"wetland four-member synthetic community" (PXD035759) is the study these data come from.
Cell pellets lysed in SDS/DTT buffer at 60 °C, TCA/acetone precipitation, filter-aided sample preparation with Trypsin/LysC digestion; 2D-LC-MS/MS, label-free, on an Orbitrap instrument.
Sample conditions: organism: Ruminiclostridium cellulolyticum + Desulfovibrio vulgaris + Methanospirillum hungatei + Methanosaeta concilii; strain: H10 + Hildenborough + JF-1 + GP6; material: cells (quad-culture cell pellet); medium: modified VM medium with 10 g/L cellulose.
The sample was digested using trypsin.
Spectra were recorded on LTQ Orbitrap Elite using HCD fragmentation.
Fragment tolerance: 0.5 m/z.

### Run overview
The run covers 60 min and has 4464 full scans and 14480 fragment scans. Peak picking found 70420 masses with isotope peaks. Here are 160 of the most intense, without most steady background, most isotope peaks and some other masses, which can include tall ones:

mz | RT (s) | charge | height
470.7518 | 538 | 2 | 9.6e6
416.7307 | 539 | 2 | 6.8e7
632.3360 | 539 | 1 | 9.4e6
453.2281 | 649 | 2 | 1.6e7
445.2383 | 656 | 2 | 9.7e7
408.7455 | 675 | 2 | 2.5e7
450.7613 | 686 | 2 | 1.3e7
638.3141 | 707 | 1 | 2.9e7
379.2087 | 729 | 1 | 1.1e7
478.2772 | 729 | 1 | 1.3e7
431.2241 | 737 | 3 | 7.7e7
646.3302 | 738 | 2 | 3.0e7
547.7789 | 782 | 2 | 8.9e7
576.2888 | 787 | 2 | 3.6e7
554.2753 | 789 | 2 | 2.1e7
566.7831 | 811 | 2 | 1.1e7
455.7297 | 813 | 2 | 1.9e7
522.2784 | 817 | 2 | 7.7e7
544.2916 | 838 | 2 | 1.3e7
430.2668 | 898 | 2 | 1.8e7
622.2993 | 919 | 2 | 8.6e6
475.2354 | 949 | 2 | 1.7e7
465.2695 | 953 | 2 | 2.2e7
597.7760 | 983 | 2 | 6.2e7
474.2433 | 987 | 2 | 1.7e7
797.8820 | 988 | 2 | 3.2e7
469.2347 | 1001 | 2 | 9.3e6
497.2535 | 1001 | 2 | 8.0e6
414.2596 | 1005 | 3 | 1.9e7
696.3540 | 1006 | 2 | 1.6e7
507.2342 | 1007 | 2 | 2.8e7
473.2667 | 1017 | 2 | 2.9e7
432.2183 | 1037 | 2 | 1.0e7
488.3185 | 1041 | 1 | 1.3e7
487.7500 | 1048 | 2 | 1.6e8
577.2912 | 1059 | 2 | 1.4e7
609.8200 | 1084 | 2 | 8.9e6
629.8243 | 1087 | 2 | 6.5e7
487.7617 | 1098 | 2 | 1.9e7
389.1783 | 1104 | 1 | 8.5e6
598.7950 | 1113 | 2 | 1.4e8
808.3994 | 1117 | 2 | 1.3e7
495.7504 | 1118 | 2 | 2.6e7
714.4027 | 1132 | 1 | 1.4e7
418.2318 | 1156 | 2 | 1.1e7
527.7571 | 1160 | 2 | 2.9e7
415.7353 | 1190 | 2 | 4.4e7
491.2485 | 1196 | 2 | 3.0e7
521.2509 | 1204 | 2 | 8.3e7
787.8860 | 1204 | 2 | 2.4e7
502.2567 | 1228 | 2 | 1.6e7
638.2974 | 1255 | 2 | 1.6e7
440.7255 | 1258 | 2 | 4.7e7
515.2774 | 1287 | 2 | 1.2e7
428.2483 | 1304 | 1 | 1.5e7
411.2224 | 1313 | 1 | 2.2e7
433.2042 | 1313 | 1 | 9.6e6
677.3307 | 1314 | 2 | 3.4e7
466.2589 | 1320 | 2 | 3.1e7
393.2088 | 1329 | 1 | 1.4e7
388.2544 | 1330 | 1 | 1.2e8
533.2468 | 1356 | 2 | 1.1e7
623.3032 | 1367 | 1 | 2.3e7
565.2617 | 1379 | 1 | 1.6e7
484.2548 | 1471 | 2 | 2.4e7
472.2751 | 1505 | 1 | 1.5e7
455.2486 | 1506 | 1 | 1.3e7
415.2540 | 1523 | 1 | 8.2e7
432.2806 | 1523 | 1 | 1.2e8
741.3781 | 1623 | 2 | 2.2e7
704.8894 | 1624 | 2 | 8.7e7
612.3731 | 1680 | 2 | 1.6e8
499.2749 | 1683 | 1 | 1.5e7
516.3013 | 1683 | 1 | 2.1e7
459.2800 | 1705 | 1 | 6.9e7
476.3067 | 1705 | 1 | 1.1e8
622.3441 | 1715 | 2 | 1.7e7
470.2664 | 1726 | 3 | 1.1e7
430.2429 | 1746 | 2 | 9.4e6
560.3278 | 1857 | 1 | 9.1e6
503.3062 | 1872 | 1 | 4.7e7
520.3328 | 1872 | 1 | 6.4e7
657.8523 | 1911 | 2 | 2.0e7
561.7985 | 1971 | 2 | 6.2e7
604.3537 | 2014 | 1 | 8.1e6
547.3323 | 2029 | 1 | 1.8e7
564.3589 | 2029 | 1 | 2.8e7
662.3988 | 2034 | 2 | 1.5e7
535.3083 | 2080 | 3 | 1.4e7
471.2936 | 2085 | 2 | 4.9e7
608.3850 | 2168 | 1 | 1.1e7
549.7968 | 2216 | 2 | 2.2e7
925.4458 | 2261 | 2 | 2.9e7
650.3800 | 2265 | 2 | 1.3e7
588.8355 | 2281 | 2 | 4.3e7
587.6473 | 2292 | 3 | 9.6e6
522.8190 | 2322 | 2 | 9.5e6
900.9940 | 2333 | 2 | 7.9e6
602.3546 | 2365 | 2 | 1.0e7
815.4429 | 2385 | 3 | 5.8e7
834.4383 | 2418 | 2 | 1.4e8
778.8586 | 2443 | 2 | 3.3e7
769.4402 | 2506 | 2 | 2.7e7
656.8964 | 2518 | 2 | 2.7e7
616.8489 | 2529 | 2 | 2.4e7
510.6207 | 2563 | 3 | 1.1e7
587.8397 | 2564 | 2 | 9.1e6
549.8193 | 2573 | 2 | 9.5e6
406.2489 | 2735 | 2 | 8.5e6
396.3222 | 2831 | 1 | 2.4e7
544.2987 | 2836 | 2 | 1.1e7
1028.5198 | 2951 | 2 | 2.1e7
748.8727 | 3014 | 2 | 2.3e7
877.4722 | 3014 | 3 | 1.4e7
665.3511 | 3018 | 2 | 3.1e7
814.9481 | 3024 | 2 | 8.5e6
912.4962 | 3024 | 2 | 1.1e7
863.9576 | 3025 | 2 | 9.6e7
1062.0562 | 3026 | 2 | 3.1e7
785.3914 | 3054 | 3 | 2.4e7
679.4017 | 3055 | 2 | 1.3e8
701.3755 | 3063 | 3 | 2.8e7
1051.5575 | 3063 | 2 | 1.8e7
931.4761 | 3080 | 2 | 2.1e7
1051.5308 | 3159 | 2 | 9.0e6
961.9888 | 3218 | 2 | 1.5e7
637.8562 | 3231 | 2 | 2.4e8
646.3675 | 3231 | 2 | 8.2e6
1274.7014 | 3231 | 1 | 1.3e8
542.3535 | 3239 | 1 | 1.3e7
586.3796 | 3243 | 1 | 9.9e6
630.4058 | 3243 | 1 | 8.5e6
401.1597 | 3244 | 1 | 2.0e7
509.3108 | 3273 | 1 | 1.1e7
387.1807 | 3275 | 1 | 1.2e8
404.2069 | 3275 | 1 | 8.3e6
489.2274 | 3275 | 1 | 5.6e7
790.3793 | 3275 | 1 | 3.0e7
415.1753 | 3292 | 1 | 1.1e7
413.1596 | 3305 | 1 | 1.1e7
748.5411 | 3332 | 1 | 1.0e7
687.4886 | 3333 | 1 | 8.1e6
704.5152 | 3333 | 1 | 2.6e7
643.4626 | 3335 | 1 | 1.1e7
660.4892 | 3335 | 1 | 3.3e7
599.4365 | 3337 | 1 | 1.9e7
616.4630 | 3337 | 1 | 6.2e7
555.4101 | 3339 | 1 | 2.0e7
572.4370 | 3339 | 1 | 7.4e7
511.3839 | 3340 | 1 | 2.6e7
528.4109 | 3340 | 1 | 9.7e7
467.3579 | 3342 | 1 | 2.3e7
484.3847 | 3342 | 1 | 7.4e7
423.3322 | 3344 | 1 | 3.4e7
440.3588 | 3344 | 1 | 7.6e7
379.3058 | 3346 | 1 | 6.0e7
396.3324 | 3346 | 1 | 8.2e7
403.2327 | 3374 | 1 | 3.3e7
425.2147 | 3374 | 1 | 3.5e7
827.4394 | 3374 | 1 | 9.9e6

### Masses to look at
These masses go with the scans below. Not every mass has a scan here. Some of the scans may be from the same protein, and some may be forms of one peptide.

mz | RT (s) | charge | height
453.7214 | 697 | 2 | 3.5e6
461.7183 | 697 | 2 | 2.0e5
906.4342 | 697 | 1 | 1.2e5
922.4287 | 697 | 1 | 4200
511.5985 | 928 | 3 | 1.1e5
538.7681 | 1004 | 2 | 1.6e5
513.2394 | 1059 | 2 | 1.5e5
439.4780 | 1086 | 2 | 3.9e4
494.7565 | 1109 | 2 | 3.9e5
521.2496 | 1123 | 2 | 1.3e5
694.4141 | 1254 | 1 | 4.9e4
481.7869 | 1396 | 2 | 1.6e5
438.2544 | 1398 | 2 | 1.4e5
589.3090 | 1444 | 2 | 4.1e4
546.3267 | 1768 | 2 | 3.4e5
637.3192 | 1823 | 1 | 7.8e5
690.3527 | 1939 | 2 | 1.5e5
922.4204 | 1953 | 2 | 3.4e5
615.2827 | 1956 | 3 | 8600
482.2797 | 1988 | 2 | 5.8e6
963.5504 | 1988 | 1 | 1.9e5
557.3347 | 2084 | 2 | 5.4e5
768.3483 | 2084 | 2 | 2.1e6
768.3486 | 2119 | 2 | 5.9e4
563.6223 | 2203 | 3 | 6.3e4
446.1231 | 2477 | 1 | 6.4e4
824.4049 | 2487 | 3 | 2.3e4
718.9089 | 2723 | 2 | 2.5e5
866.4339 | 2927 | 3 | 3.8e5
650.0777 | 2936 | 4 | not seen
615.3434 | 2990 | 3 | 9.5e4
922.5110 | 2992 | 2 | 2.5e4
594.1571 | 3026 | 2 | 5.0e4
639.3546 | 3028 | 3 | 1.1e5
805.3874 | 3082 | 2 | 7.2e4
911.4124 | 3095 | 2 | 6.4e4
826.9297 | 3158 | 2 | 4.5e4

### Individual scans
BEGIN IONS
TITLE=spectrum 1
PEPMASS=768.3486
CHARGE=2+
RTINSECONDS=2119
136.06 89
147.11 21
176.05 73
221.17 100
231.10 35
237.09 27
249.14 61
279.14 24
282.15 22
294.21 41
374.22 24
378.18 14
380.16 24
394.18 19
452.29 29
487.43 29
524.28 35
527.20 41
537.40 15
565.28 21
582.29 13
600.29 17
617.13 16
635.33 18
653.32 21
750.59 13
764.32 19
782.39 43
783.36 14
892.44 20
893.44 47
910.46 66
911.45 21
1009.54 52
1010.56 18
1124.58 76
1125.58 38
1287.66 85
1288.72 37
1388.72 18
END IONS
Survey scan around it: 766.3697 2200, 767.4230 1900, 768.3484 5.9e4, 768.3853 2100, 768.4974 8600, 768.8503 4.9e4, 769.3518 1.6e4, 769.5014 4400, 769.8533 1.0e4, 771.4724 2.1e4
Best match: FTYDVQEETEFK
Confidence: 99%
Protein: Ribosome hibernation promoting factor (hpf, B8I5T8)
Marked peaks: Y immonium at 136.06, y1 at 147.11, a2 at 221.17, b2-H2O at 231.10, b2 at 249.14, y2 at 294.21, b3-H2O at 394.18, y4 at 524.28, b4 at 527.20, y5-H2O or y10-H2O^2+ at 635.33, y5 at 653.32, y6-H2O at 764.32, y6 at 782.39, y6 isotope at 783.36, y7-H2O at 892.44, y7-NH3 at 893.44, y7 at 910.46, y7 isotope at 911.45, y8 at 1009.54, y8 isotope at 1010.56, y9 at 1124.58, y9 isotope at 1125.58, y10 at 1287.66, y10 isotope at 1288.72, y11 at 1388.72

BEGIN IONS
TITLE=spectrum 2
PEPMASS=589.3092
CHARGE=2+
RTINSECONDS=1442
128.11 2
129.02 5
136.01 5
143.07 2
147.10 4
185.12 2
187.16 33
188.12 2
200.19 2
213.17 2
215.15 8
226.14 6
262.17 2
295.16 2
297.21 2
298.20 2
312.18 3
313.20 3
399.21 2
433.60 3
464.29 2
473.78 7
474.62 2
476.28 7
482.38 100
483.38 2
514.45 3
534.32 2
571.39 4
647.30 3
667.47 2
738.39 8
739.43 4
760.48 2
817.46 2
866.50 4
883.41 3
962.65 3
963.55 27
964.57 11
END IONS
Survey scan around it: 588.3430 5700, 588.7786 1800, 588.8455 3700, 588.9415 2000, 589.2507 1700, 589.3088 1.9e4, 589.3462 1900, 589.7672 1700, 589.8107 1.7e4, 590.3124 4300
Best match: TIPQAEYLDK
Confidence: 90%
Protein: Adenylate kinase (adk, B8I800)
Marked peaks: Y immonium at 136.01, y1 at 147.10, a2 at 187.16, b2 at 215.15, y2 at 262.17, b3-NH3 at 295.16, b3 at 312.18, y8^2+ at 482.38, y6 at 738.39, y6 isotope at 739.43, y7 at 866.50, y8 at 963.55, y8 isotope at 964.57

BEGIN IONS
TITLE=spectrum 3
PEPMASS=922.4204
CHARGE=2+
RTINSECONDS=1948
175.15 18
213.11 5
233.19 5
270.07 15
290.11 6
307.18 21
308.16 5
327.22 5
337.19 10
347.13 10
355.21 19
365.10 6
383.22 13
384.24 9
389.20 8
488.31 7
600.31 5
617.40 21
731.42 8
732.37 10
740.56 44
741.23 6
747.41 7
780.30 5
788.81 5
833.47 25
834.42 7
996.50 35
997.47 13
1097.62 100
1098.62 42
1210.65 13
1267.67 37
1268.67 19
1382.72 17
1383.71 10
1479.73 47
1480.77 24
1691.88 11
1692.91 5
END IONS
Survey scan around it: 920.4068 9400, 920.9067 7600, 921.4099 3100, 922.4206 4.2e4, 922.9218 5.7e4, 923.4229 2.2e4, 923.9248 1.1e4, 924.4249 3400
Best match: YSNPDGITYTDEVVDR
Confidence: 99%
Protein: Putative transcriptional regulator, GntR family (Ccel_0722, B8I7U4)
Marked peaks: y1 at 175.15, b2-H2O at 233.19, y2 at 290.11, a3 at 337.19, b3-H2O at 347.13, b3 at 365.10, y3 at 389.20, y4 at 488.31, y5-NH3 at 600.31, y5 at 617.40, y13-H2O^2+ at 731.42, y6 at 732.37, y13^2+ at 740.56, b7 at 747.41, y7 at 833.47, y7 isotope at 834.42, y8 at 996.50, y8 isotope at 997.47, y9 at 1097.62, y9 isotope at 1098.62, y10 at 1210.65, y11 at 1267.67, y11 isotope at 1268.67, y12 at 1382.72, y12 isotope at 1383.71, y13 at 1479.73, y13 isotope at 1480.77

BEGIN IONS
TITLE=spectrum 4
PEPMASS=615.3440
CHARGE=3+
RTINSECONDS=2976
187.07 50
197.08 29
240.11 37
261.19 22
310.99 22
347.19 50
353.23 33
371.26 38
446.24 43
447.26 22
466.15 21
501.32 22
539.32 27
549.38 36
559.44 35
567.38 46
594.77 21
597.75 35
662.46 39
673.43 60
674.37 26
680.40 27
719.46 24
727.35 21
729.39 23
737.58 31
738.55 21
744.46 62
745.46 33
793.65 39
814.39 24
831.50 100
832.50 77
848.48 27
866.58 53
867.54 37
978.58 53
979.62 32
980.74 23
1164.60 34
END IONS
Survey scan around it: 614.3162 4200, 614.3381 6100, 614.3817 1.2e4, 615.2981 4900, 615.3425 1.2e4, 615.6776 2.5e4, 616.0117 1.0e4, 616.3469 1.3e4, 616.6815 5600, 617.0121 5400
Best match: EKLPVIGEFSANLVAEK
Confidence: 99%
Protein: Indolepyruvate oxidoreductase subunit IorA (Ccel_0667, B8I7C3)
Marked peaks: y3 at 347.19, b3-H2O at 353.23, b3 at 371.26, y4 at 446.24, a5 at 539.32, b5-H2O at 549.38, y5 at 559.44, b5 at 567.38, b6-H2O at 662.46, y6 at 673.43, y6 isotope at 674.37, b7-H2O at 719.46, y7-NH3 at 727.35, y14^2+ or b7 at 737.58, y7 at 744.46, y7 isotope at 745.46, y8-NH3 at 814.39, y8 at 831.50, b8-H2O at 848.48, b8 at 866.58, b8 isotope at 867.54, y9 at 978.58, y9 isotope at 979.62, y11 at 1164.60

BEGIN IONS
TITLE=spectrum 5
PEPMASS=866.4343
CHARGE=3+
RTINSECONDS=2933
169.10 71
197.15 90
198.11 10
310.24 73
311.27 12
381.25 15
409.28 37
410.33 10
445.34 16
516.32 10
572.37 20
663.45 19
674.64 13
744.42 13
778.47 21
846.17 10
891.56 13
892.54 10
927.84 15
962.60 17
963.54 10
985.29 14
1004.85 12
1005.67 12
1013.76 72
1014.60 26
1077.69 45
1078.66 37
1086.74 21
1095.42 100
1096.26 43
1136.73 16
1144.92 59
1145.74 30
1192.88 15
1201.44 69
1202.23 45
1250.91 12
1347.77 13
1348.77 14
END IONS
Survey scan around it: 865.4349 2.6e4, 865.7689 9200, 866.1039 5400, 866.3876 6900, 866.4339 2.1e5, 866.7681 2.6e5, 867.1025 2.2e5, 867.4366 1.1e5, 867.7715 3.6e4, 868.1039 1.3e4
Best match: PVIVYGDYNNDGNVDALDFAGLKK
Confidence: 99%
Protein: Endoglucanase A (celCCA, P17901)
Marked peaks: a2 at 169.10, b2 at 197.15, b3 at 310.24, b4 at 409.28, b4 isotope at 410.33, y4 at 445.34, y5 at 516.32, b5 at 572.37, y6 at 663.45, y13^2+ at 674.64, b7 at 744.42, y7 at 778.47, y16^2+ at 846.17, y8 at 891.56, y8 isotope at 892.54, y17^2+ at 927.84, y9 at 962.60, y9 isotope at 963.54, y18^2+ at 985.29, y19^2+ at 1013.76, y10 at 1077.69, y10 isotope at 1078.66, y20^2+ at 1095.42, y21^2+ at 1144.92, y22^2+ at 1201.44, y23^2+ at 1250.91, y13 at 1347.77, y13 isotope at 1348.77

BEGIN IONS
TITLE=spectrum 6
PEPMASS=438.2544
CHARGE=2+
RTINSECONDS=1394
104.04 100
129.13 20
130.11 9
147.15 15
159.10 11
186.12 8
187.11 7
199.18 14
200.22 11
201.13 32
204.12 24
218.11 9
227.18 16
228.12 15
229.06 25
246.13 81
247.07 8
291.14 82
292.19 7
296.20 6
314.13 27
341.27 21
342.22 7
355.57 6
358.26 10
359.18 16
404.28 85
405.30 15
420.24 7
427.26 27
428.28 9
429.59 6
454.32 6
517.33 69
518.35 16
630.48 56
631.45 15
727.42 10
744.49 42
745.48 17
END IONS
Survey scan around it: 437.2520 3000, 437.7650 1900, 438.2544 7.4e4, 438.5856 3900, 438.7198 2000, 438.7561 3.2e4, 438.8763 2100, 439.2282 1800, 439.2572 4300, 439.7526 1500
Best match: MNIIISGK
Confidence: 95%
Protein: Ribosome hibernation promoting factor (hpf, B8I5T8)
Marked peaks: y1-H2O at 129.13, y1 at 147.15, y2-H2O at 186.12, y2 at 204.12, a2 at 218.11, b2-NH3 at 229.06, b2 at 246.13, y3 at 291.14, b3-H2O at 341.27, b3 at 359.18, y4 at 404.28, y4 isotope at 405.30, b4-H2O at 454.32, y5 at 517.33, y5 isotope at 518.35, y6 at 630.48, y6 isotope at 631.45, y7-NH3 at 727.42, y7 at 744.49, y7 isotope at 745.48

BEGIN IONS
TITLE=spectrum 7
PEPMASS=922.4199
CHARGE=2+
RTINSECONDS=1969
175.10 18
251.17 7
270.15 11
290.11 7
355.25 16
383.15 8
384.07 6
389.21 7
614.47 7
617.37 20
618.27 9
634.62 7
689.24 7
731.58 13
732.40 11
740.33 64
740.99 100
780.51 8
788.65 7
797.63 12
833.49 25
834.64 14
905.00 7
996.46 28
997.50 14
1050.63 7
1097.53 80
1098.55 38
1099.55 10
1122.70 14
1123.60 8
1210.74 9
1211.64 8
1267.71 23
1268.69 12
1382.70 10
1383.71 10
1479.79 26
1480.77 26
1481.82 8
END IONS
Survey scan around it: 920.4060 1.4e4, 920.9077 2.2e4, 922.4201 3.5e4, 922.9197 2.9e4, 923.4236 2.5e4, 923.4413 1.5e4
Same precursor as scan 3 and at about the same time. Recurring here: that scan's y7, y8, y9, y10, y11, y12, y13 and y13^2+.
Best match: YSNPDGITYTDEVVDR
Confidence: 99%
Protein: Putative transcriptional regulator, GntR family (Ccel_0722, B8I7U4)
Marked peaks: y1 at 175.10, b2 at 251.17, y2 at 290.11, y3 at 389.21, y5 at 617.37, y5 isotope at 618.27, y11^2+ at 634.62, y13-H2O^2+ at 731.58, y6 at 732.40, y13^2+ at 740.33, y14-H2O^2+ at 788.65, y14^2+ at 797.63, y7 at 833.49, y7 isotope at 834.64, y8 at 996.46, y8 isotope at 997.50, y9 at 1097.53, y9 isotope at 1098.55, y10 at 1210.74, y10 isotope at 1211.64, y11 at 1267.71, y11 isotope at 1268.69, y12 at 1382.70, y12 isotope at 1383.71, y13 at 1479.79, y13 isotope at 1480.77

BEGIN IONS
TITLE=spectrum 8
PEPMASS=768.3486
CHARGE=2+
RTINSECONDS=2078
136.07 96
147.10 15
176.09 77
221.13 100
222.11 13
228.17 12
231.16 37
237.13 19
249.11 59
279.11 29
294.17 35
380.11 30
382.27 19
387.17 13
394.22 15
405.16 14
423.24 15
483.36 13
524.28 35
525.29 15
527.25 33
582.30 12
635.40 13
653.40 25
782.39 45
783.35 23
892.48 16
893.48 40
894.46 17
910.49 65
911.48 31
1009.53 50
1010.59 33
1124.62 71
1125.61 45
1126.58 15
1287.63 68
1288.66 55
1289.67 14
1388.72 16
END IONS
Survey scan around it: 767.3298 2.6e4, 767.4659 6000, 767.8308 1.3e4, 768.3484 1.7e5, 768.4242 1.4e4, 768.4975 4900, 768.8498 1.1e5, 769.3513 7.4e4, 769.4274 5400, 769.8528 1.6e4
Same precursor as scan 1. Shared peaks include that scan's y4, y5, y6, y7, y8, y9, y10 and y11.
Best match: FTYDVQEETEFK
Confidence: 99%
Protein: Ribosome hibernation promoting factor (hpf, B8I5T8)
Marked peaks: Y immonium at 136.07, y1 at 147.10, a2 at 221.13, b2-H2O at 231.16, b2 at 249.11, y2 at 294.17, b3-H2O at 394.22, y3-H2O at 405.16, y3 at 423.24, y4 at 524.28, y4 isotope at 525.29, b4 at 527.25, y5-H2O or y10-H2O^2+ at 635.40, y5 at 653.40, y6 at 782.39, y6 isotope at 783.35, y7-H2O at 892.48, y7 at 910.49, y7 isotope at 911.48, y8 at 1009.53, y8 isotope at 1010.59, y9 at 1124.62, y9 isotope at 1125.61, y10 at 1287.63, y10 isotope at 1288.66, y11 at 1388.72

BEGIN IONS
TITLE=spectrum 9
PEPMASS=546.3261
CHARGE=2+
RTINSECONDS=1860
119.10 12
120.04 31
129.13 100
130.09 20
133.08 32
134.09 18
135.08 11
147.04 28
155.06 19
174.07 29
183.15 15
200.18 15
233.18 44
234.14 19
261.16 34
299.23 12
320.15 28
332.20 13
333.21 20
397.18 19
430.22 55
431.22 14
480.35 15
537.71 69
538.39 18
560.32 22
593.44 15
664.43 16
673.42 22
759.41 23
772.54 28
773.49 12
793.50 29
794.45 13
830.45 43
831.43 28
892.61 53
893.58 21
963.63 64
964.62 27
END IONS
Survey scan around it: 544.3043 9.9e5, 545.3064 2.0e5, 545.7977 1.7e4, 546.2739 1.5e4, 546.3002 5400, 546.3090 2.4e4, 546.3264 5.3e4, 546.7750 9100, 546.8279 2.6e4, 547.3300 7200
Best match: KAVEALFSVK
Confidence: 99%
Protein: Large ribosomal subunit protein uL23 (rplW, B8I7Y1)
Marked peaks: F immonium at 120.04, y1-H2O at 129.13, y1 at 147.04, b2-NH3 at 183.15, b2 at 200.18, b3 at 299.23, y3 at 333.21, y7^2+ at 397.18, y4 at 480.35, p-H2O^2+ at 537.71, y5 at 593.44, y6 at 664.43, b7 at 759.41, y7 at 793.50, y7 isotope at 794.45, y8 at 892.61, y8 isotope at 893.58, y9 at 963.63, y9 isotope at 964.62

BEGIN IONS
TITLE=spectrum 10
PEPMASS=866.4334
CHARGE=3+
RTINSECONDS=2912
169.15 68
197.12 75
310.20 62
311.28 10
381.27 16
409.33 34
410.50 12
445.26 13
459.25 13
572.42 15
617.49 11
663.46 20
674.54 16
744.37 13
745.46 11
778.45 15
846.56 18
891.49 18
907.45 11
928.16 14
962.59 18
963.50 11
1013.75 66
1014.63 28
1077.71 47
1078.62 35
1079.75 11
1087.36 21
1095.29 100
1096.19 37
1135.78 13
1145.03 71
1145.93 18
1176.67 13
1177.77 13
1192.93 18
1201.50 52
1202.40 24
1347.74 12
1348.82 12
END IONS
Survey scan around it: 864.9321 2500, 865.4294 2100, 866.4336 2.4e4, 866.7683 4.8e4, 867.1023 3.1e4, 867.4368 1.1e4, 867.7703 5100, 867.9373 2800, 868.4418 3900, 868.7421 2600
The same precursor as scan 5 and at about the same time. Shared peaks include scan 5's y9, y10, y13, y13^2+, y19^2+, y20^2+, y21^2+ and y22^2+.
Best match: PVIVYGDYNNDGNVDALDFAGLKK
Confidence: 99%
Protein: Endoglucanase A (celCCA, P17901)
Marked peaks: a2 at 169.15, b2 at 197.12, b3 at 310.20, a4 at 381.27, b4 at 409.33, b4 isotope at 410.50, y4 at 445.26, b5 at 572.42, y6 at 663.46, y13^2+ at 674.54, b7 at 744.37, y7 at 778.45, y8 at 891.49, b8 at 907.45, y9 at 962.59, y9 isotope at 963.50, y19^2+ at 1013.75, y10 at 1077.71, y10 isotope at 1078.62, y20^2+ at 1095.29, y21^2+ at 1145.03, y11 at 1176.67, y22^2+ at 1201.50, y13 at 1347.74, y13 isotope at 1348.82

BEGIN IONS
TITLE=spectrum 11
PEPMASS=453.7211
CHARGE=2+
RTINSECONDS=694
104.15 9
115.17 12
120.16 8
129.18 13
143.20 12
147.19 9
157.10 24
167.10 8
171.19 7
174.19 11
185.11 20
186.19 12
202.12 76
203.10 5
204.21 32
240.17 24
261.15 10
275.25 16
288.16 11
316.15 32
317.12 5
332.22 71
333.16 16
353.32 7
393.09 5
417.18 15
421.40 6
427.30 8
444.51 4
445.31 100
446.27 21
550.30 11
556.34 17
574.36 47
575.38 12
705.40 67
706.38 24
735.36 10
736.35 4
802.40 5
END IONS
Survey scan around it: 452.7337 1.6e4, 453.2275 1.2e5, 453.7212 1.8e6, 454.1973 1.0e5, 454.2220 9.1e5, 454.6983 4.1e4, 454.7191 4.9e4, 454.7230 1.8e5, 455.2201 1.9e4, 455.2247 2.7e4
Best match: SNMEIGAGK
Confidence: 99%
Protein: Large ribosomal subunit protein uL23 (rplW, B8I7Y1)
Marked peaks: M immonium at 104.15, y1-H2O at 129.18, y1 at 147.19, y4^2+ at 167.10, a2 at 174.19, b2-NH3 at 185.11, b2 at 202.12, y2 at 204.21, y3 at 275.25, b3-NH3 at 316.15, y4 at 332.22, b3 at 333.16, y7^2+ at 353.32, y5-H2O at 427.30, y5 at 445.31, y5 isotope at 446.27, y6-H2O at 556.34, y6 at 574.36, y7 at 705.40, y7 isotope at 706.38, y8-NH3 at 802.40

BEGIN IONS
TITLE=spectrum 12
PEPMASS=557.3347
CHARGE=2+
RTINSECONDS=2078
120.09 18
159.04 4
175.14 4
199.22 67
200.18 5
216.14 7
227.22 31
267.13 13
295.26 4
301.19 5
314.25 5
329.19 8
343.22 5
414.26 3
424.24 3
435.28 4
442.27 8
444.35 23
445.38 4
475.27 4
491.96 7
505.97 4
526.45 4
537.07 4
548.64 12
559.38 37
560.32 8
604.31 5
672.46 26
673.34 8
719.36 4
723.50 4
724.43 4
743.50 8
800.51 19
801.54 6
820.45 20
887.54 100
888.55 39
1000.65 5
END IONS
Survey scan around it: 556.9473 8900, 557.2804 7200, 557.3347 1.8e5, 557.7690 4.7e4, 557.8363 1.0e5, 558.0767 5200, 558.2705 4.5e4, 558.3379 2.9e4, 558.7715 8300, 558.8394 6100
Best match: LLSGAIDGLVR
Confidence: 99%
Protein: 6,7-dimethyl-8-ribityllumazine synthase (ribH, B8I3K7)
Marked peaks: y1 at 175.14, a2 at 199.22, b2 at 227.22, b3 at 314.25, a4 at 343.22, a5 at 414.26, b5-H2O at 424.24, y9-H2O^2+ at 435.28, b5 at 442.27, y4 at 444.35, y4 isotope at 445.38, p-H2O^2+ at 548.64, y5 at 559.38, y5 isotope at 560.32, y6 at 672.46, y6 isotope at 673.34, y7 at 743.50, y8 at 800.51, y8 isotope at 801.54, y9 at 887.54, y9 isotope at 888.55, y10 at 1000.65

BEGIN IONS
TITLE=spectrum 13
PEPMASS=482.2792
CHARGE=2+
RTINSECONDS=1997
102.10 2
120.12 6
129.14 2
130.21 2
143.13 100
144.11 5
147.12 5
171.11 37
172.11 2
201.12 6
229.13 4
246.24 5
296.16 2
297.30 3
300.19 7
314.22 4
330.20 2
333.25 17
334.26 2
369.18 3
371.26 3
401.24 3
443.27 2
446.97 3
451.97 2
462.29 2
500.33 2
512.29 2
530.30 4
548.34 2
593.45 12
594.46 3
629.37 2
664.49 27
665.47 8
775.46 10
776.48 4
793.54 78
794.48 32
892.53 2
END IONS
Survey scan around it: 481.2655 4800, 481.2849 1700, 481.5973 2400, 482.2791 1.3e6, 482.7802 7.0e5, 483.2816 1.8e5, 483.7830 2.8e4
Relative to scan 9, this peptide measures about 128.09 Da lighter. The peaks in common include that scan's y1, y3, y5, y6, y7 and y8. Shifted by that mass: scan 9's b3 to 171.11 (b2 here).
Best match: AVEALFSVK
Confidence: 99%
Protein: Large ribosomal subunit protein uL23 (rplW, B8I7Y1)
Marked peaks: F immonium at 120.12, y1-H2O at 129.14, a2 at 143.13, y1 at 147.12, b2 at 171.11, y2-NH3 at 229.13, y2 at 246.24, y5^2+ at 297.30, b3 at 300.19, y3 at 333.25, b4 at 371.26, y8^2+ at 446.97, y4-H2O at 462.29, y5 at 593.45, y5 isotope at 594.46, y6 at 664.49, y6 isotope at 665.47, y7-H2O at 775.46, y7 at 793.54, y7 isotope at 794.48, y8 at 892.53

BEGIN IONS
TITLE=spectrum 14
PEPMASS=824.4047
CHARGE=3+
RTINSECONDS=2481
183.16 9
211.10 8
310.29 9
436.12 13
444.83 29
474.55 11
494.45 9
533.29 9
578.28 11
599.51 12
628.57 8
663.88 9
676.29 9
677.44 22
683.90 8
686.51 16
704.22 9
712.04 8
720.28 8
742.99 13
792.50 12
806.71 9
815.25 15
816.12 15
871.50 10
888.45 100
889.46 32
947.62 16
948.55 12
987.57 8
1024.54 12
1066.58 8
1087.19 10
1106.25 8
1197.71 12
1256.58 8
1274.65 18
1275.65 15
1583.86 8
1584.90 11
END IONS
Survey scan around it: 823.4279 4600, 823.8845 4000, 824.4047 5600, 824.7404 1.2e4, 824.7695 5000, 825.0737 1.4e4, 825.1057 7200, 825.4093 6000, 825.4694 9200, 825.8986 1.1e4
Best match: MIHPVPYGEYSPLVPNTTDANR
Confidence: 90%
Protein: OmpA/MotB domain protein (Ccel_0263, B8I570)
Marked peaks: y8^2+ at 444.83, y9^2+ at 494.45, b5 at 578.28, y11^2+ at 599.51, y6 at 677.44, b12^2+ at 686.51, b13^2+ at 742.99, b14^2+ at 792.50, y8-NH3 at 871.50, y8 at 888.45, y8 isotope at 889.46, y17^2+ at 947.62, y9 at 987.57, b9 at 1024.54, y11 at 1197.71, b11-H2O at 1256.58, b11 at 1274.65, b11 isotope at 1275.65, b14 at 1583.86

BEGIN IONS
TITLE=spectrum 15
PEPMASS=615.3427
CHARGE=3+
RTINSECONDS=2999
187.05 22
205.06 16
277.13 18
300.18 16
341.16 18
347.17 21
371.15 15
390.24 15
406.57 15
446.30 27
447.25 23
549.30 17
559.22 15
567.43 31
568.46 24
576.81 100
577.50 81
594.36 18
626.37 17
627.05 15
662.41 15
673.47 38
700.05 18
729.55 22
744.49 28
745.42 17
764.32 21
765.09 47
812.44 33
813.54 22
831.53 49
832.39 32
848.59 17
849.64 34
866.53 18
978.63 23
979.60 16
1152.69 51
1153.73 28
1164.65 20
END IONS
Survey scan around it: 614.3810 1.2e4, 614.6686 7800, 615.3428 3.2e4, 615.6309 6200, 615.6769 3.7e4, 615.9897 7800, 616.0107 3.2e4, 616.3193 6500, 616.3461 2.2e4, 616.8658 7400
Same precursor as scan 4 and at about the same time. The peaks in common include scan 4's b8, y3, y4, y6, y7, y8, y9 and y11.
Best match: EKLPVIGEFSANLVAEK
Confidence: 99%
Protein: Indolepyruvate oxidoreductase subunit IorA (Ccel_0667, B8I7C3)
Marked peaks: y3 at 347.17, b3 at 371.15, y4 at 446.30, b5 at 567.43, b11-H2O^2+ at 577.50, b6-H2O at 662.41, y6 at 673.47, b13^2+ at 700.05, y7 at 744.49, y7 isotope at 745.42, y8 at 831.53, y8 isotope at 832.39, b8-H2O at 848.59, b16^2+ at 849.64, b8 at 866.53, y9 at 978.63, y9 isotope at 979.60, y11 at 1164.65

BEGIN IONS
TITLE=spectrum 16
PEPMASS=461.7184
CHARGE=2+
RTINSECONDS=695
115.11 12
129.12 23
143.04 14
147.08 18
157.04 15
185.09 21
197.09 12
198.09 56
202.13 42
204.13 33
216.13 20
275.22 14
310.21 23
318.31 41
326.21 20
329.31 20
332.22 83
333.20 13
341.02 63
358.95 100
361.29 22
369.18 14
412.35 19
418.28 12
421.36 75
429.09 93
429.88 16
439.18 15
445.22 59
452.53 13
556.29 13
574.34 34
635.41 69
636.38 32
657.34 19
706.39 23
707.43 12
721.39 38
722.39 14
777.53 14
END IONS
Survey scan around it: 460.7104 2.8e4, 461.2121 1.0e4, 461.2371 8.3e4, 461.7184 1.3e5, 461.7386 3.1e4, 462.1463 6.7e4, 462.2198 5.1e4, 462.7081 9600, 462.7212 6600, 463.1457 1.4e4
Against scan 11, the neutral mass is about 15.99 Da heavier. The peaks in common include scan 11's b2, y1, y2, y3, y4, y5 and y6. Shifted by that mass, divided by the ion's charge: scan 11's y7 to 721.39, y7^2+ to 361.29.
Best match: SNM[Oxidation]EIGAGK
Confidence: 99%
Protein: Large ribosomal subunit protein uL23 (rplW, B8I7Y1)
Marked peaks: y1-H2O at 129.12, y1 at 147.08, b2-NH3 at 185.09, b2 at 202.13, y2 at 204.13, y3 at 275.22, y4 at 332.22, y7^2+ at 361.29, y8^2+ at 418.28, y5 at 445.22, y6-H2O at 556.29, y6 at 574.34, y7 at 721.39, y7 isotope at 722.39

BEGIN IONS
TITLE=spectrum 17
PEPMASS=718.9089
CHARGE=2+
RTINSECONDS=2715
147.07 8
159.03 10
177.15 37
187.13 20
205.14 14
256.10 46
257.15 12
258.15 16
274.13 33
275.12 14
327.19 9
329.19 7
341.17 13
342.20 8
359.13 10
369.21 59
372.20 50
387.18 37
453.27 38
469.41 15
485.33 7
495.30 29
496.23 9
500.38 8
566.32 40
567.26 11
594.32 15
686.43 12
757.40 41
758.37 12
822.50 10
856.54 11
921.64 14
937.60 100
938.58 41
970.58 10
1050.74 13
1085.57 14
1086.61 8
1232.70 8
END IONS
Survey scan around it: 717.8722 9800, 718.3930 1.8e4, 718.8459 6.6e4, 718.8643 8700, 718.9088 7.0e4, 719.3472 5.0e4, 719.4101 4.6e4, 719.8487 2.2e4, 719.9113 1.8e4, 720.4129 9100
Best match: DASLIPNLQIPQK
Confidence: 99%
Protein: Endoglucanase A (celCCA, P17901)
Marked peaks: y1 at 147.07, a2 at 159.03, b2 at 187.13, b3-H2O at 256.10, y2-NH3 at 258.15, b3 at 274.13, a4 at 359.13, b4-H2O at 369.21, y3 at 372.20, b4 at 387.18, y8^2+ at 469.41, y4 at 485.33, b5 at 500.38, y7-H2O at 822.50, y8 at 937.60, y8 isotope at 938.58, y9 at 1050.74, y11-H2O at 1232.70

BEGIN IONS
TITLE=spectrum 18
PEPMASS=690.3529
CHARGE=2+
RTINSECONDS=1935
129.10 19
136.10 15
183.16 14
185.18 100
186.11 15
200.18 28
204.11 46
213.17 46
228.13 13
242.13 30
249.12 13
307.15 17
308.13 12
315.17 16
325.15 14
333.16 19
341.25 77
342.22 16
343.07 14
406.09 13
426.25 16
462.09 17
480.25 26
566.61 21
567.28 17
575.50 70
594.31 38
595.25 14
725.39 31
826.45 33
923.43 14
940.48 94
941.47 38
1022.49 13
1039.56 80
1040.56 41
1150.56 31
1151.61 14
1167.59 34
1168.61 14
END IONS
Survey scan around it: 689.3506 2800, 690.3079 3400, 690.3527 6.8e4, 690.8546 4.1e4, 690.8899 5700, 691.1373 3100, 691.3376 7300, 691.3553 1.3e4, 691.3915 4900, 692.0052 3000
Best match: VLQVNTMNFEGK
Confidence: 99%
Protein: Large ribosomal subunit protein uL23 (rplW, B8I7Y1)
Marked peaks: y1-H2O at 129.10, a2 at 185.18, y2 at 204.11, b2 at 213.17, y3-H2O at 315.17, y3 at 333.16, b3 at 341.25, y4 at 480.25, y10-H2O^2+ at 575.50, y5 at 594.31, y5 isotope at 595.25, y6 at 725.39, y7 at 826.45, y8-NH3 at 923.43, y8 at 940.48, y8 isotope at 941.47, y9-NH3 at 1022.49, y9 at 1039.56, y9 isotope at 1040.56, y10-NH3 at 1150.56, y10-NH3 isotope at 1151.61, y10 at 1167.59, y10 isotope at 1168.61

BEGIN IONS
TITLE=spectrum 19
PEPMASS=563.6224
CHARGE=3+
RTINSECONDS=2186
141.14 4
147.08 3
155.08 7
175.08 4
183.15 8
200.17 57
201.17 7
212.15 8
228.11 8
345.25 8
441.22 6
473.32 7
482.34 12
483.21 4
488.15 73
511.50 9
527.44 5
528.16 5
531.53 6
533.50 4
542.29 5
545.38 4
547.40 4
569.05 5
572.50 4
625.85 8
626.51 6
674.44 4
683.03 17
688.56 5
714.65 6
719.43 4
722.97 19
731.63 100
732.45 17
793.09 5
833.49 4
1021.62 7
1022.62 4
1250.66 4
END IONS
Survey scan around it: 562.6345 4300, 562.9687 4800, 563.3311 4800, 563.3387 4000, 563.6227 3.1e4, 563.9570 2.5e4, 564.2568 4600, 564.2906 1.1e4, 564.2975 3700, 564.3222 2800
Best match: NIPNNDGMNFVKGLR
Confidence: 99%
Protein: Endoglucanase A (celCCA, P17901)
Marked peaks: y1 at 175.08, a2 at 200.17, b2 at 228.11, y3 at 345.25, y4 at 473.32, y13^3+ at 488.15, y9^2+ at 511.50, y10^2+ at 569.05, y5 at 572.50, y11^2+ at 625.85, y12^2+ at 683.03, y6 at 719.43, y13^2+ at 731.63, y7 at 833.49, y9 at 1021.62, y9 isotope at 1022.62, y11 at 1250.66

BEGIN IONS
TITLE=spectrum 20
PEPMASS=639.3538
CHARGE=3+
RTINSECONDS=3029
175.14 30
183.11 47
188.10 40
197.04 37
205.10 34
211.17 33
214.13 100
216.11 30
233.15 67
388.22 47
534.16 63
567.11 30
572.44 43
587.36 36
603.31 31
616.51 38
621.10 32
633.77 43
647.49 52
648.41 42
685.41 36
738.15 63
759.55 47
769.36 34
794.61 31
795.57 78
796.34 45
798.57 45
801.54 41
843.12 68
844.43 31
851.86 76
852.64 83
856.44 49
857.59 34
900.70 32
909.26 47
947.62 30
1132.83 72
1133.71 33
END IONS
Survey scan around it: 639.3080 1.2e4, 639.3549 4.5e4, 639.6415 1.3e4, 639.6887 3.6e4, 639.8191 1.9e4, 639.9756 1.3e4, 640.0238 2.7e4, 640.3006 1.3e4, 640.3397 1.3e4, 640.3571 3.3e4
Best match: VNLDNEVNAFDLAILKK
Confidence: 99%
Protein: Endoglucanase A (celCCA, P17901)
Marked peaks: b2 at 214.13, y3 at 388.22, y10^2+ at 567.11, y5 at 572.44, y11^2+ or b11^2+ at 616.51, y6 or b6 at 685.41, y13^2+ at 738.15, y14^2+ at 795.57, y15^2+ at 851.86, y16^2+ at 909.26, y8 at 947.62, y10 at 1132.83, y10 isotope at 1133.71

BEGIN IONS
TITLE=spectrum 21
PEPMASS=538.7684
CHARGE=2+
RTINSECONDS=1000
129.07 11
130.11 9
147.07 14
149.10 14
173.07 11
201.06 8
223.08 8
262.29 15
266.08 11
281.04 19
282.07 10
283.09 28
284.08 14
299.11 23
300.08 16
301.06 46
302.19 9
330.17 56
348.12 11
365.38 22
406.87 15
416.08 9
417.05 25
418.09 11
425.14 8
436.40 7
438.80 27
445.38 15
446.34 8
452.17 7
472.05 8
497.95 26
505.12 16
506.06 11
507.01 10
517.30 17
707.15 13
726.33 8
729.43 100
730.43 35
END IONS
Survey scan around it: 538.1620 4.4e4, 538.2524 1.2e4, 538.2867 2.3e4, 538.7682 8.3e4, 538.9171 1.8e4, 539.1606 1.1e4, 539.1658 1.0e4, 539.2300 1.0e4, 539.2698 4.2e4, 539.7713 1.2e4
Best match: EAM[Oxidation]PDASVLK
Confidence: 99%
Protein: Indolepyruvate oxidoreductase subunit IorA (Ccel_0667, B8I7C3)
Marked peaks: y1-H2O at 129.07, y1 at 147.07, a2 at 173.07, b2 at 201.06, b3-H2O at 330.17, b3 at 348.12, y7^2+ at 365.38, a4 at 417.05, y8^2+ at 438.80, b4 at 445.38, y5 at 517.30, y7 at 729.43, y7 isotope at 730.43

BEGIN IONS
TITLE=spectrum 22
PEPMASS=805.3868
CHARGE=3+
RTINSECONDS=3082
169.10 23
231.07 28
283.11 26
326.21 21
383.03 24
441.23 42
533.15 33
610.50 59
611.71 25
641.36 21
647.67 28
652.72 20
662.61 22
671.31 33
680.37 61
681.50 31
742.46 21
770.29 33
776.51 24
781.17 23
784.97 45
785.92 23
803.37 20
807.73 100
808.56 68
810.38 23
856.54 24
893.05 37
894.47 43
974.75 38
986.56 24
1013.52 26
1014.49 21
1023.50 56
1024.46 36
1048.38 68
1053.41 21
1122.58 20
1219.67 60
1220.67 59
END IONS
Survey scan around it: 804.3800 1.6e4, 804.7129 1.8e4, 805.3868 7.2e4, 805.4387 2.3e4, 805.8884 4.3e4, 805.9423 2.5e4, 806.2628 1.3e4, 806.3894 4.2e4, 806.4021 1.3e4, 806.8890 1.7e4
Best match: no peptide assigned

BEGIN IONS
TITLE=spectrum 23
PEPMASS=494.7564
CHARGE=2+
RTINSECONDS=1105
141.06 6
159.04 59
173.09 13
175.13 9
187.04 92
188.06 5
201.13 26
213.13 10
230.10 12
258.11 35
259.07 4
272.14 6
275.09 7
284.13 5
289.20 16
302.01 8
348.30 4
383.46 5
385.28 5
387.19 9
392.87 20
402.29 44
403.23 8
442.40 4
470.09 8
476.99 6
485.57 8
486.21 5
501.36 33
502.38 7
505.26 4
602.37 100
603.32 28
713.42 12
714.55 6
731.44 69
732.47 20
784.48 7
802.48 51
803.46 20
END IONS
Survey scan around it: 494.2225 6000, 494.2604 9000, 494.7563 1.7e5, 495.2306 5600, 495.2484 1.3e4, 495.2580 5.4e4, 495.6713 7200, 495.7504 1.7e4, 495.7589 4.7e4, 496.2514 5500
Best match: DAAETVLNR
Confidence: 99%
Protein: Adenylate kinase (adk, B8I800)
Marked peaks: a2 at 159.04, y1 at 175.13, b2 at 187.04, a3 at 230.10, b3 at 258.11, y2-NH3 at 272.14, y2 at 289.20, y3-NH3 at 385.28, b4 at 387.19, y7-H2O^2+ at 392.87, y3 at 402.29, y3 isotope at 403.23, p-H2O^2+ at 485.57, y4 at 501.36, y4 isotope at 502.38, y5 at 602.37, y5 isotope at 603.32, y6-H2O at 713.42, y6-H2O isotope at 714.55, y6 at 731.44, y6 isotope at 732.47, y7-H2O at 784.48, y7 at 802.48, y7 isotope at 803.46

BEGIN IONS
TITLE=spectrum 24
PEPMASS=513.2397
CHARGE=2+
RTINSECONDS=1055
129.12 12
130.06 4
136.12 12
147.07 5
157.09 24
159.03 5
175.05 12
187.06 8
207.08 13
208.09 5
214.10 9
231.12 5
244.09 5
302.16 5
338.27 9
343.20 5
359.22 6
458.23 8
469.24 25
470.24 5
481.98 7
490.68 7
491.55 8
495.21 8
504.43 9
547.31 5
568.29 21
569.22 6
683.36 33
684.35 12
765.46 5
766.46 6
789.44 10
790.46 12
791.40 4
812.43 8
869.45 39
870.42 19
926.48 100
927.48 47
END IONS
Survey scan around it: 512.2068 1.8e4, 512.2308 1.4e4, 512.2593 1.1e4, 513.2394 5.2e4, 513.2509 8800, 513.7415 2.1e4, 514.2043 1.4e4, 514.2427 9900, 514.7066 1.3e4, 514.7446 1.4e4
Best match: VGGEDVMYR
Confidence: 99%
Protein: Acetyl-CoA decarbonylase/synthase complex subunit gamma (cdhE, F4C0K3, Methanothrix soehngenii)
Marked peaks: a2 at 129.12, Y immonium at 136.12, b2 at 157.09, y1 at 175.05, b3 at 214.10, y2 at 338.27, b4 at 343.20, b5 at 458.23, y3 at 469.24, y3 isotope at 470.24, p-H2O^2+ at 504.43, y4 at 568.29, y4 isotope at 569.22, y5 at 683.36, y5 isotope at 684.35, y6 at 812.43, y7 at 869.45, y7 isotope at 870.42, y8 at 926.48, y8 isotope at 927.48

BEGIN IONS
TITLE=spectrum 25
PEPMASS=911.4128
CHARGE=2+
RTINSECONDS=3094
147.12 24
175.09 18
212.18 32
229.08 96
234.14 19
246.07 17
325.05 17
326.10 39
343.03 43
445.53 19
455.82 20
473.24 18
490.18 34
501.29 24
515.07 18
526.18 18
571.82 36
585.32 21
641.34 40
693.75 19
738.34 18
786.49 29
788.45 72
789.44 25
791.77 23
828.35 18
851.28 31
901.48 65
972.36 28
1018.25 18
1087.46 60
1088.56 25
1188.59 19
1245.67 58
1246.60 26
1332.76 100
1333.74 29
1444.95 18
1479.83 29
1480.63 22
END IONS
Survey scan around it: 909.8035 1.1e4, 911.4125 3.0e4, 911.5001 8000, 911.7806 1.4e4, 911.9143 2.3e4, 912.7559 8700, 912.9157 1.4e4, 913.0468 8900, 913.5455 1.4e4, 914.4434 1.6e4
Best match: NNNFSGTGELFGFFDR
Confidence: 99%
Protein: Endoglucanase A (celCCA, P17901)
Marked peaks: y1 at 175.09, b2-NH3 at 212.18, b2 at 229.08, b3-H2O at 325.05, b3-NH3 at 326.10, b3 at 343.03, b4-NH3 at 473.24, b4 at 490.18, y5 at 641.34, y6 at 788.45, y6 isotope at 789.44, y7 at 901.48, y9 at 1087.46, y9 isotope at 1088.56, y10 at 1188.59, y11 at 1245.67, y11 isotope at 1246.60, y12 at 1332.76, y12 isotope at 1333.74, y13 at 1479.83

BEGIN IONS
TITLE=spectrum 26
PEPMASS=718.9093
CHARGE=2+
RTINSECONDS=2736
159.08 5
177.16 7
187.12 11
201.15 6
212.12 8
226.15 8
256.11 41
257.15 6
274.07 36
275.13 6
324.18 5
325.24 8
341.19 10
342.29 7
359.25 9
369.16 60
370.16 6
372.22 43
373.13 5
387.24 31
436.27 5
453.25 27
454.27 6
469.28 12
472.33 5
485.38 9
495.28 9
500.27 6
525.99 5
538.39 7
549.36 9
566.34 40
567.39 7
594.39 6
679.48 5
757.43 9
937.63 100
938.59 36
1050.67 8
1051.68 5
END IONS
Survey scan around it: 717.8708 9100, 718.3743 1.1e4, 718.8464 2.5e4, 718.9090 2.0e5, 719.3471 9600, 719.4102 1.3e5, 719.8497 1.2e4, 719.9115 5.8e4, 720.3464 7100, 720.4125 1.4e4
The same precursor as scan 17 and at about the same time. The peaks in common include scan 17's b3, b4, b5, y3, y4, y8, y8^2+ and y9.
Best match: DASLIPNLQIPQK
Confidence: 99%
Protein: Endoglucanase A (celCCA, P17901)
Marked peaks: a2 at 159.08, b2 at 187.12, b3-H2O at 256.11, b3 at 274.07, a4 at 359.25, b4-H2O at 369.16, y3 at 372.22, y3 isotope at 373.13, b4 at 387.24, y8^2+ at 469.28, a5 at 472.33, y4 at 485.38, b5 at 500.27, y9^2+ at 525.99, y8 at 937.63, y8 isotope at 938.59, y9 at 1050.67, y9 isotope at 1051.68

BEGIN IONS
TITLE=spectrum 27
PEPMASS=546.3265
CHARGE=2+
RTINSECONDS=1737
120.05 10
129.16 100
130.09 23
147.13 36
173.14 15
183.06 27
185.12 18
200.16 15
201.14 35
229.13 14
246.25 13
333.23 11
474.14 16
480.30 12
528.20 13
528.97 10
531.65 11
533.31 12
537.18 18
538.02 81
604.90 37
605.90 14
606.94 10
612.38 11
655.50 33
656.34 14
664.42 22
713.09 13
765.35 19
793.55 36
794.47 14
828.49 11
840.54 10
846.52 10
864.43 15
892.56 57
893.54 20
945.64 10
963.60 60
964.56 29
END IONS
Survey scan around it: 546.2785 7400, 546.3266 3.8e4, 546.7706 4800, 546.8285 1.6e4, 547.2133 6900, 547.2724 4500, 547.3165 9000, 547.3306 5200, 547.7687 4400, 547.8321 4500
The same precursor as scan 9, but 2 min earlier. Shared peaks include that scan's b2, y1, y3, y4, y6, y7, y8 and y9.
Best match: KAVEALFSVK
Confidence: 99%
Protein: Large ribosomal subunit protein uL23 (rplW, B8I7Y1)
Marked peaks: F immonium at 120.05, y1-H2O at 129.16, y1 at 147.13, b2-NH3 at 183.06, b2 at 200.16, y2-NH3 at 229.13, y2 at 246.25, y3 at 333.23, y4 at 480.30, p-H2O^2+ at 537.18, b6 at 612.38, y6 at 664.42, y7 at 793.55, y7 isotope at 794.47, b8-H2O at 828.49, b8 at 846.52, y8 at 892.56, y8 isotope at 893.54, b9 at 945.64, y9 at 963.60, y9 isotope at 964.56

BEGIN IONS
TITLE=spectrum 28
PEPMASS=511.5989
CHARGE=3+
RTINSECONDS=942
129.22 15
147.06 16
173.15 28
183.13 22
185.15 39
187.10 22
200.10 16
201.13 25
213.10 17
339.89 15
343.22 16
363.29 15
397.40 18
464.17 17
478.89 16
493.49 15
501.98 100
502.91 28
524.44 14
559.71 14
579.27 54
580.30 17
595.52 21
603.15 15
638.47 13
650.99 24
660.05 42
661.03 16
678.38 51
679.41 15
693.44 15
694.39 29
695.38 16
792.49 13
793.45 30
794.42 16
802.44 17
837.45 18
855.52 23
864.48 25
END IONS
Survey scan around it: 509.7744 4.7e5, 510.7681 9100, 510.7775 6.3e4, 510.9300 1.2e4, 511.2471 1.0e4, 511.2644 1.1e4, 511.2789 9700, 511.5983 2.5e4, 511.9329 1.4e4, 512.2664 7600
Best match: LKVAEGAGEVDETSK
Confidence: 90%
Protein: Adenylate kinase (adk, B8I800)
Marked peaks: y1 at 147.06, y6^2+ at 339.89, y4 at 464.17, y5 at 579.27, y5 isotope at 580.30, y6 at 678.38, y6 isotope at 679.41, b9-H2O at 837.45, b9 at 855.52, y8 at 864.48

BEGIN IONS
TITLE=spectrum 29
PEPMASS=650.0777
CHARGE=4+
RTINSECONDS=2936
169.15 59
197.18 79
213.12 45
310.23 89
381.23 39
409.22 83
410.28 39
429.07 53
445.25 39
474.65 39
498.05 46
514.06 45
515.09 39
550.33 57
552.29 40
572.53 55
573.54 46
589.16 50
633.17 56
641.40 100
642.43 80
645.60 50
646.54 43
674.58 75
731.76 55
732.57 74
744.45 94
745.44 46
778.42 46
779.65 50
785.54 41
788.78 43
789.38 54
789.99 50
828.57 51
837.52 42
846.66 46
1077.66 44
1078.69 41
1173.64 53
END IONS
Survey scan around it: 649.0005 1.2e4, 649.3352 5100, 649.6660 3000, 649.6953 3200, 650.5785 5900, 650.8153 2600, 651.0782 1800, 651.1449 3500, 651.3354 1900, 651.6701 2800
The same neutral mass as scan 5, in a different charge state and at about the same time. Recurring here: that scan's b3, b4, b5, b7, y4, y7, y10 and y13^2+.
Best match: PVIVYGDYNNDGNVDALDFAGLKK
Confidence: 99%
Protein: Endoglucanase A (celCCA, P17901)
Marked peaks: a2 at 169.15, b2 at 197.18, b3 at 310.23, b4 at 409.22, y4 at 445.25, b5 at 572.53, y13^2+ at 674.58, y14^2+ at 731.76, b7 at 744.45, b7 isotope at 745.44, y7 at 778.42, y15^2+ at 789.38, y10 at 1077.66

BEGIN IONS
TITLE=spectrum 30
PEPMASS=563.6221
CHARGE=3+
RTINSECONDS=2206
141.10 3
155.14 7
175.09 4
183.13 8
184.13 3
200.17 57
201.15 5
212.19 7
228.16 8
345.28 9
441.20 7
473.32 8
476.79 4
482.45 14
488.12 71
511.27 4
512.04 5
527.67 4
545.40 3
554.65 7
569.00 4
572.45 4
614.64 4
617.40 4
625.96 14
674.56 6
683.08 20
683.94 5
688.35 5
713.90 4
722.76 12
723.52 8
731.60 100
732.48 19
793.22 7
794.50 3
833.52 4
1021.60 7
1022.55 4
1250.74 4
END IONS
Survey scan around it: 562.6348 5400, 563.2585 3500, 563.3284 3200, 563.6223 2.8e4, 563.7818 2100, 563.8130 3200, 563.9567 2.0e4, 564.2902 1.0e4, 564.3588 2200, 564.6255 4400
The same precursor as scan 19 and at about the same time. Shared peaks include scan 19's y9, y9^2+, y10^2+, y11, y11^2+, y12^2+, y13^2+ and y13^3+.
Best match: NIPNNDGMNFVKGLR
Confidence: 99%
Protein: Endoglucanase A (celCCA, P17901)
Marked peaks: y1 at 175.09, a2 at 200.17, b2 at 228.16, y3 at 345.28, y4 at 473.32, b9-H2O^2+ at 476.79, y13^3+ at 488.12, y9^2+ at 511.27, y10^2+ at 569.00, y5 at 572.45, y11^2+ at 625.96, y12^2+ at 683.08, y13-H2O^2+ or y13-NH3^2+ at 722.76, y13^2+ at 731.60, y7 at 833.52, y9 at 1021.60, y9 isotope at 1022.55, y11 at 1250.74

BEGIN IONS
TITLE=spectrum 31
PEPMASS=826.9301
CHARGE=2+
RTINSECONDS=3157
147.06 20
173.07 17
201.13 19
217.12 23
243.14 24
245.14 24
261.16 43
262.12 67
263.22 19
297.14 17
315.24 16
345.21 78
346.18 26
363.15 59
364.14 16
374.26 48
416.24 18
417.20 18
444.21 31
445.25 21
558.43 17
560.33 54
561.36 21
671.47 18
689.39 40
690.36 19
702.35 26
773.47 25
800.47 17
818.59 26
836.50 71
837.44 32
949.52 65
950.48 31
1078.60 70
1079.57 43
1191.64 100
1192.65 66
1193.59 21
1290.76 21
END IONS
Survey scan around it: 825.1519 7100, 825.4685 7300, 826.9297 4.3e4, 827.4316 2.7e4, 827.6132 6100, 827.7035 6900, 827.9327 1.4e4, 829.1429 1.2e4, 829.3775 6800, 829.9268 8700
Best match: FNTVLEIFEGELGGK
Confidence: 99%
Protein: Putative transcriptional regulator, GntR family (Ccel_0722, B8I7U4)
Marked peaks: y1 at 147.06, y3-H2O at 243.14, b2-NH3 at 245.14, y3 at 261.16, b2 at 262.12, b3-H2O or y7^2+ at 345.21, b3 at 363.15, b3 isotope at 364.14, y4 at 374.26, b4-H2O at 444.21, b5-NH3 at 558.43, y6 at 560.33, y6 isotope at 561.36, y7 at 689.39, y7 isotope at 690.36, b7-NH3 at 800.47, y8 at 836.50, y8 isotope at 837.44, y9 at 949.52, y9 isotope at 950.48, y10 at 1078.60, y10 isotope at 1079.57, y11 at 1191.64, y11 isotope at 1192.65, y12 at 1290.76

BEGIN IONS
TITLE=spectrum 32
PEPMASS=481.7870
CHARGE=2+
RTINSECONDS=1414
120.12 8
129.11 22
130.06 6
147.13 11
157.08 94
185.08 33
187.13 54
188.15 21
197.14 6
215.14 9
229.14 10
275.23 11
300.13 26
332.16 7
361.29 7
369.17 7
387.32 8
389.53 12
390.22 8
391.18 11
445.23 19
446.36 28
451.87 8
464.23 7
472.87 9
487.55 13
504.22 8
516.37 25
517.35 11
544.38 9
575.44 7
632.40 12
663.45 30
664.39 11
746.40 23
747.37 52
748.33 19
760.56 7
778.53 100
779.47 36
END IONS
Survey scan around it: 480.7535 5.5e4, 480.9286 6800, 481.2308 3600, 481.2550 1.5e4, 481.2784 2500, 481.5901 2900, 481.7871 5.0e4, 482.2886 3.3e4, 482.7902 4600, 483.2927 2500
Relative to scan 10, the neutral mass is about 1634.72 Da lighter. Shared peaks include scan 10's y4, y6 and y7.
Best match: ALDFAGLKK
Confidence: 99%
Protein: Endoglucanase A (celCCA, P17901)
Marked peaks: F immonium at 120.12, y1-H2O at 129.11, y1 at 147.13, a2 at 157.08, b2 at 185.08, y2 at 275.23, b3 at 300.13, y6^2+ at 332.16, y7^2+ at 390.22, y4 at 445.23, y8^2+ at 446.36, p-H2O^2+ at 472.87, y5 at 516.37, y5 isotope at 517.35, b6 at 575.44, y6 at 663.45, y6 isotope at 664.39, y7-H2O at 760.56, y7 at 778.53, y7 isotope at 779.47

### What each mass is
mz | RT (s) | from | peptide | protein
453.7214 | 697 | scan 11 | SNMEIGAGK | rplW
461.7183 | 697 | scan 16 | SNM[Oxidation]EIGAGK | rplW
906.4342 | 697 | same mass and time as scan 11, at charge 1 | SNMEIGAGK | rplW
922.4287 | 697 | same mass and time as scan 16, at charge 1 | SNM[Oxidation]EIGAGK | rplW
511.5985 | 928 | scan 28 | LKVAEGAGEVDETSK | adk
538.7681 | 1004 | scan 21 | EAM[Oxidation]PDASVLK | Indolepyruvate oxidoreductase subunit IorA (B8I7C3)
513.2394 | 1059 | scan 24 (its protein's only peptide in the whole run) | VGGEDVMYR | cdhE (rests on one peptide)
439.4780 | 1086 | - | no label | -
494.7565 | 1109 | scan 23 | DAAETVLNR | adk
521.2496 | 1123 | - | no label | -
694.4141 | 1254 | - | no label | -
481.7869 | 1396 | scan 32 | ALDFAGLKK | celCCA
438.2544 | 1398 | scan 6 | MNIIISGK | hpf
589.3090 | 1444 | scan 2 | TIPQAEYLDK | adk
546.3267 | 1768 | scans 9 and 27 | KAVEALFSVK | rplW
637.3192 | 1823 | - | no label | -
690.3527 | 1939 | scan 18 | VLQVNTMNFEGK | rplW
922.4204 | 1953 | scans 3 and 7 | YSNPDGITYTDEVVDR | Putative transcriptional regulator, GntR family (B8I7U4)
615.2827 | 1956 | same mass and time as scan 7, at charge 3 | YSNPDGITYTDEVVDR | Putative transcriptional regulator, GntR family (B8I7U4)
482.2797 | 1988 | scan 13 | AVEALFSVK | rplW
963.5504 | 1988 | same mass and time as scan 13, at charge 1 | AVEALFSVK | rplW
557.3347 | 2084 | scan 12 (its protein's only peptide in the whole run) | LLSGAIDGLVR | ribH (rests on one peptide)
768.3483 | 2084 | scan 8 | FTYDVQEETEFK | hpf
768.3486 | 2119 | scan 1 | FTYDVQEETEFK | hpf
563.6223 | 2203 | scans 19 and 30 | NIPNNDGMNFVKGLR | celCCA
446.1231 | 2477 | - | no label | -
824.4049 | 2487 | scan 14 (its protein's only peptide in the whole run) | MIHPVPYGEYSPLVPNTTDANR | OmpA/MotB domain protein (B8I570) (rests on one peptide)
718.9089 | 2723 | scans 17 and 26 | DASLIPNLQIPQK | celCCA
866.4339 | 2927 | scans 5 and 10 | PVIVYGDYNNDGNVDALDFAGLKK | celCCA
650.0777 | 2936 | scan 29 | PVIVYGDYNNDGNVDALDFAGLKK | celCCA
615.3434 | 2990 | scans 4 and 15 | EKLPVIGEFSANLVAEK | Indolepyruvate oxidoreductase subunit IorA (B8I7C3)
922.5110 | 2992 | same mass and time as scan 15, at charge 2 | EKLPVIGEFSANLVAEK | Indolepyruvate oxidoreductase subunit IorA (B8I7C3)
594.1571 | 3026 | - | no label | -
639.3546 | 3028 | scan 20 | VNLDNEVNAFDLAILKK | celCCA
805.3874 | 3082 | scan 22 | no label | -
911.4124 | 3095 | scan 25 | NNNFSGTGELFGFFDR | celCCA
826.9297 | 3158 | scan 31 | FNTVLEIFEGELGGK | Putative transcriptional regulator, GntR family (B8I7U4)

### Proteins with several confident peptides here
- Scans 1, 6 and 8: 2 peptides of Ribosome hibernation promoting factor (hpf, B8I5T8). These scans cover residues 1-8 and 108-119 of its 176 residues.
- Scans 2, 23 and 28: 3 peptides of Adenylate kinase (adk, B8I800). These scans cover residues 89-98, 163-171 and 192-206 of its 214 residues.
- Scans 3, 7 and 31: 2 peptides of Putative transcriptional regulator, GntR family (Ccel_0722, B8I7U4). These scans cover residues 187-202 and 322-336 of its 425 residues.
- Scans 4, 15 and 21: 2 peptides of Indolepyruvate oxidoreductase subunit IorA (Ccel_0667, B8I7C3). These scans cover residues 243-252 and 299-315 of its 578 residues.
- Scans 5, 10, 17, 19, 20, 25, 26, 29, 30 and 32: 6 peptides of Endoglucanase A (celCCA, P17901). These scans cover residues 28-55, 367-382, 409-432 and 447-463 of its 475 residues.
- Scans 9, 11, 13, 16, 18 and 27: 4 peptides of Large ribosomal subunit protein uL23 (rplW, B8I7Y1). These scans cover residues 17-25 and 41-62 of its 117 residues.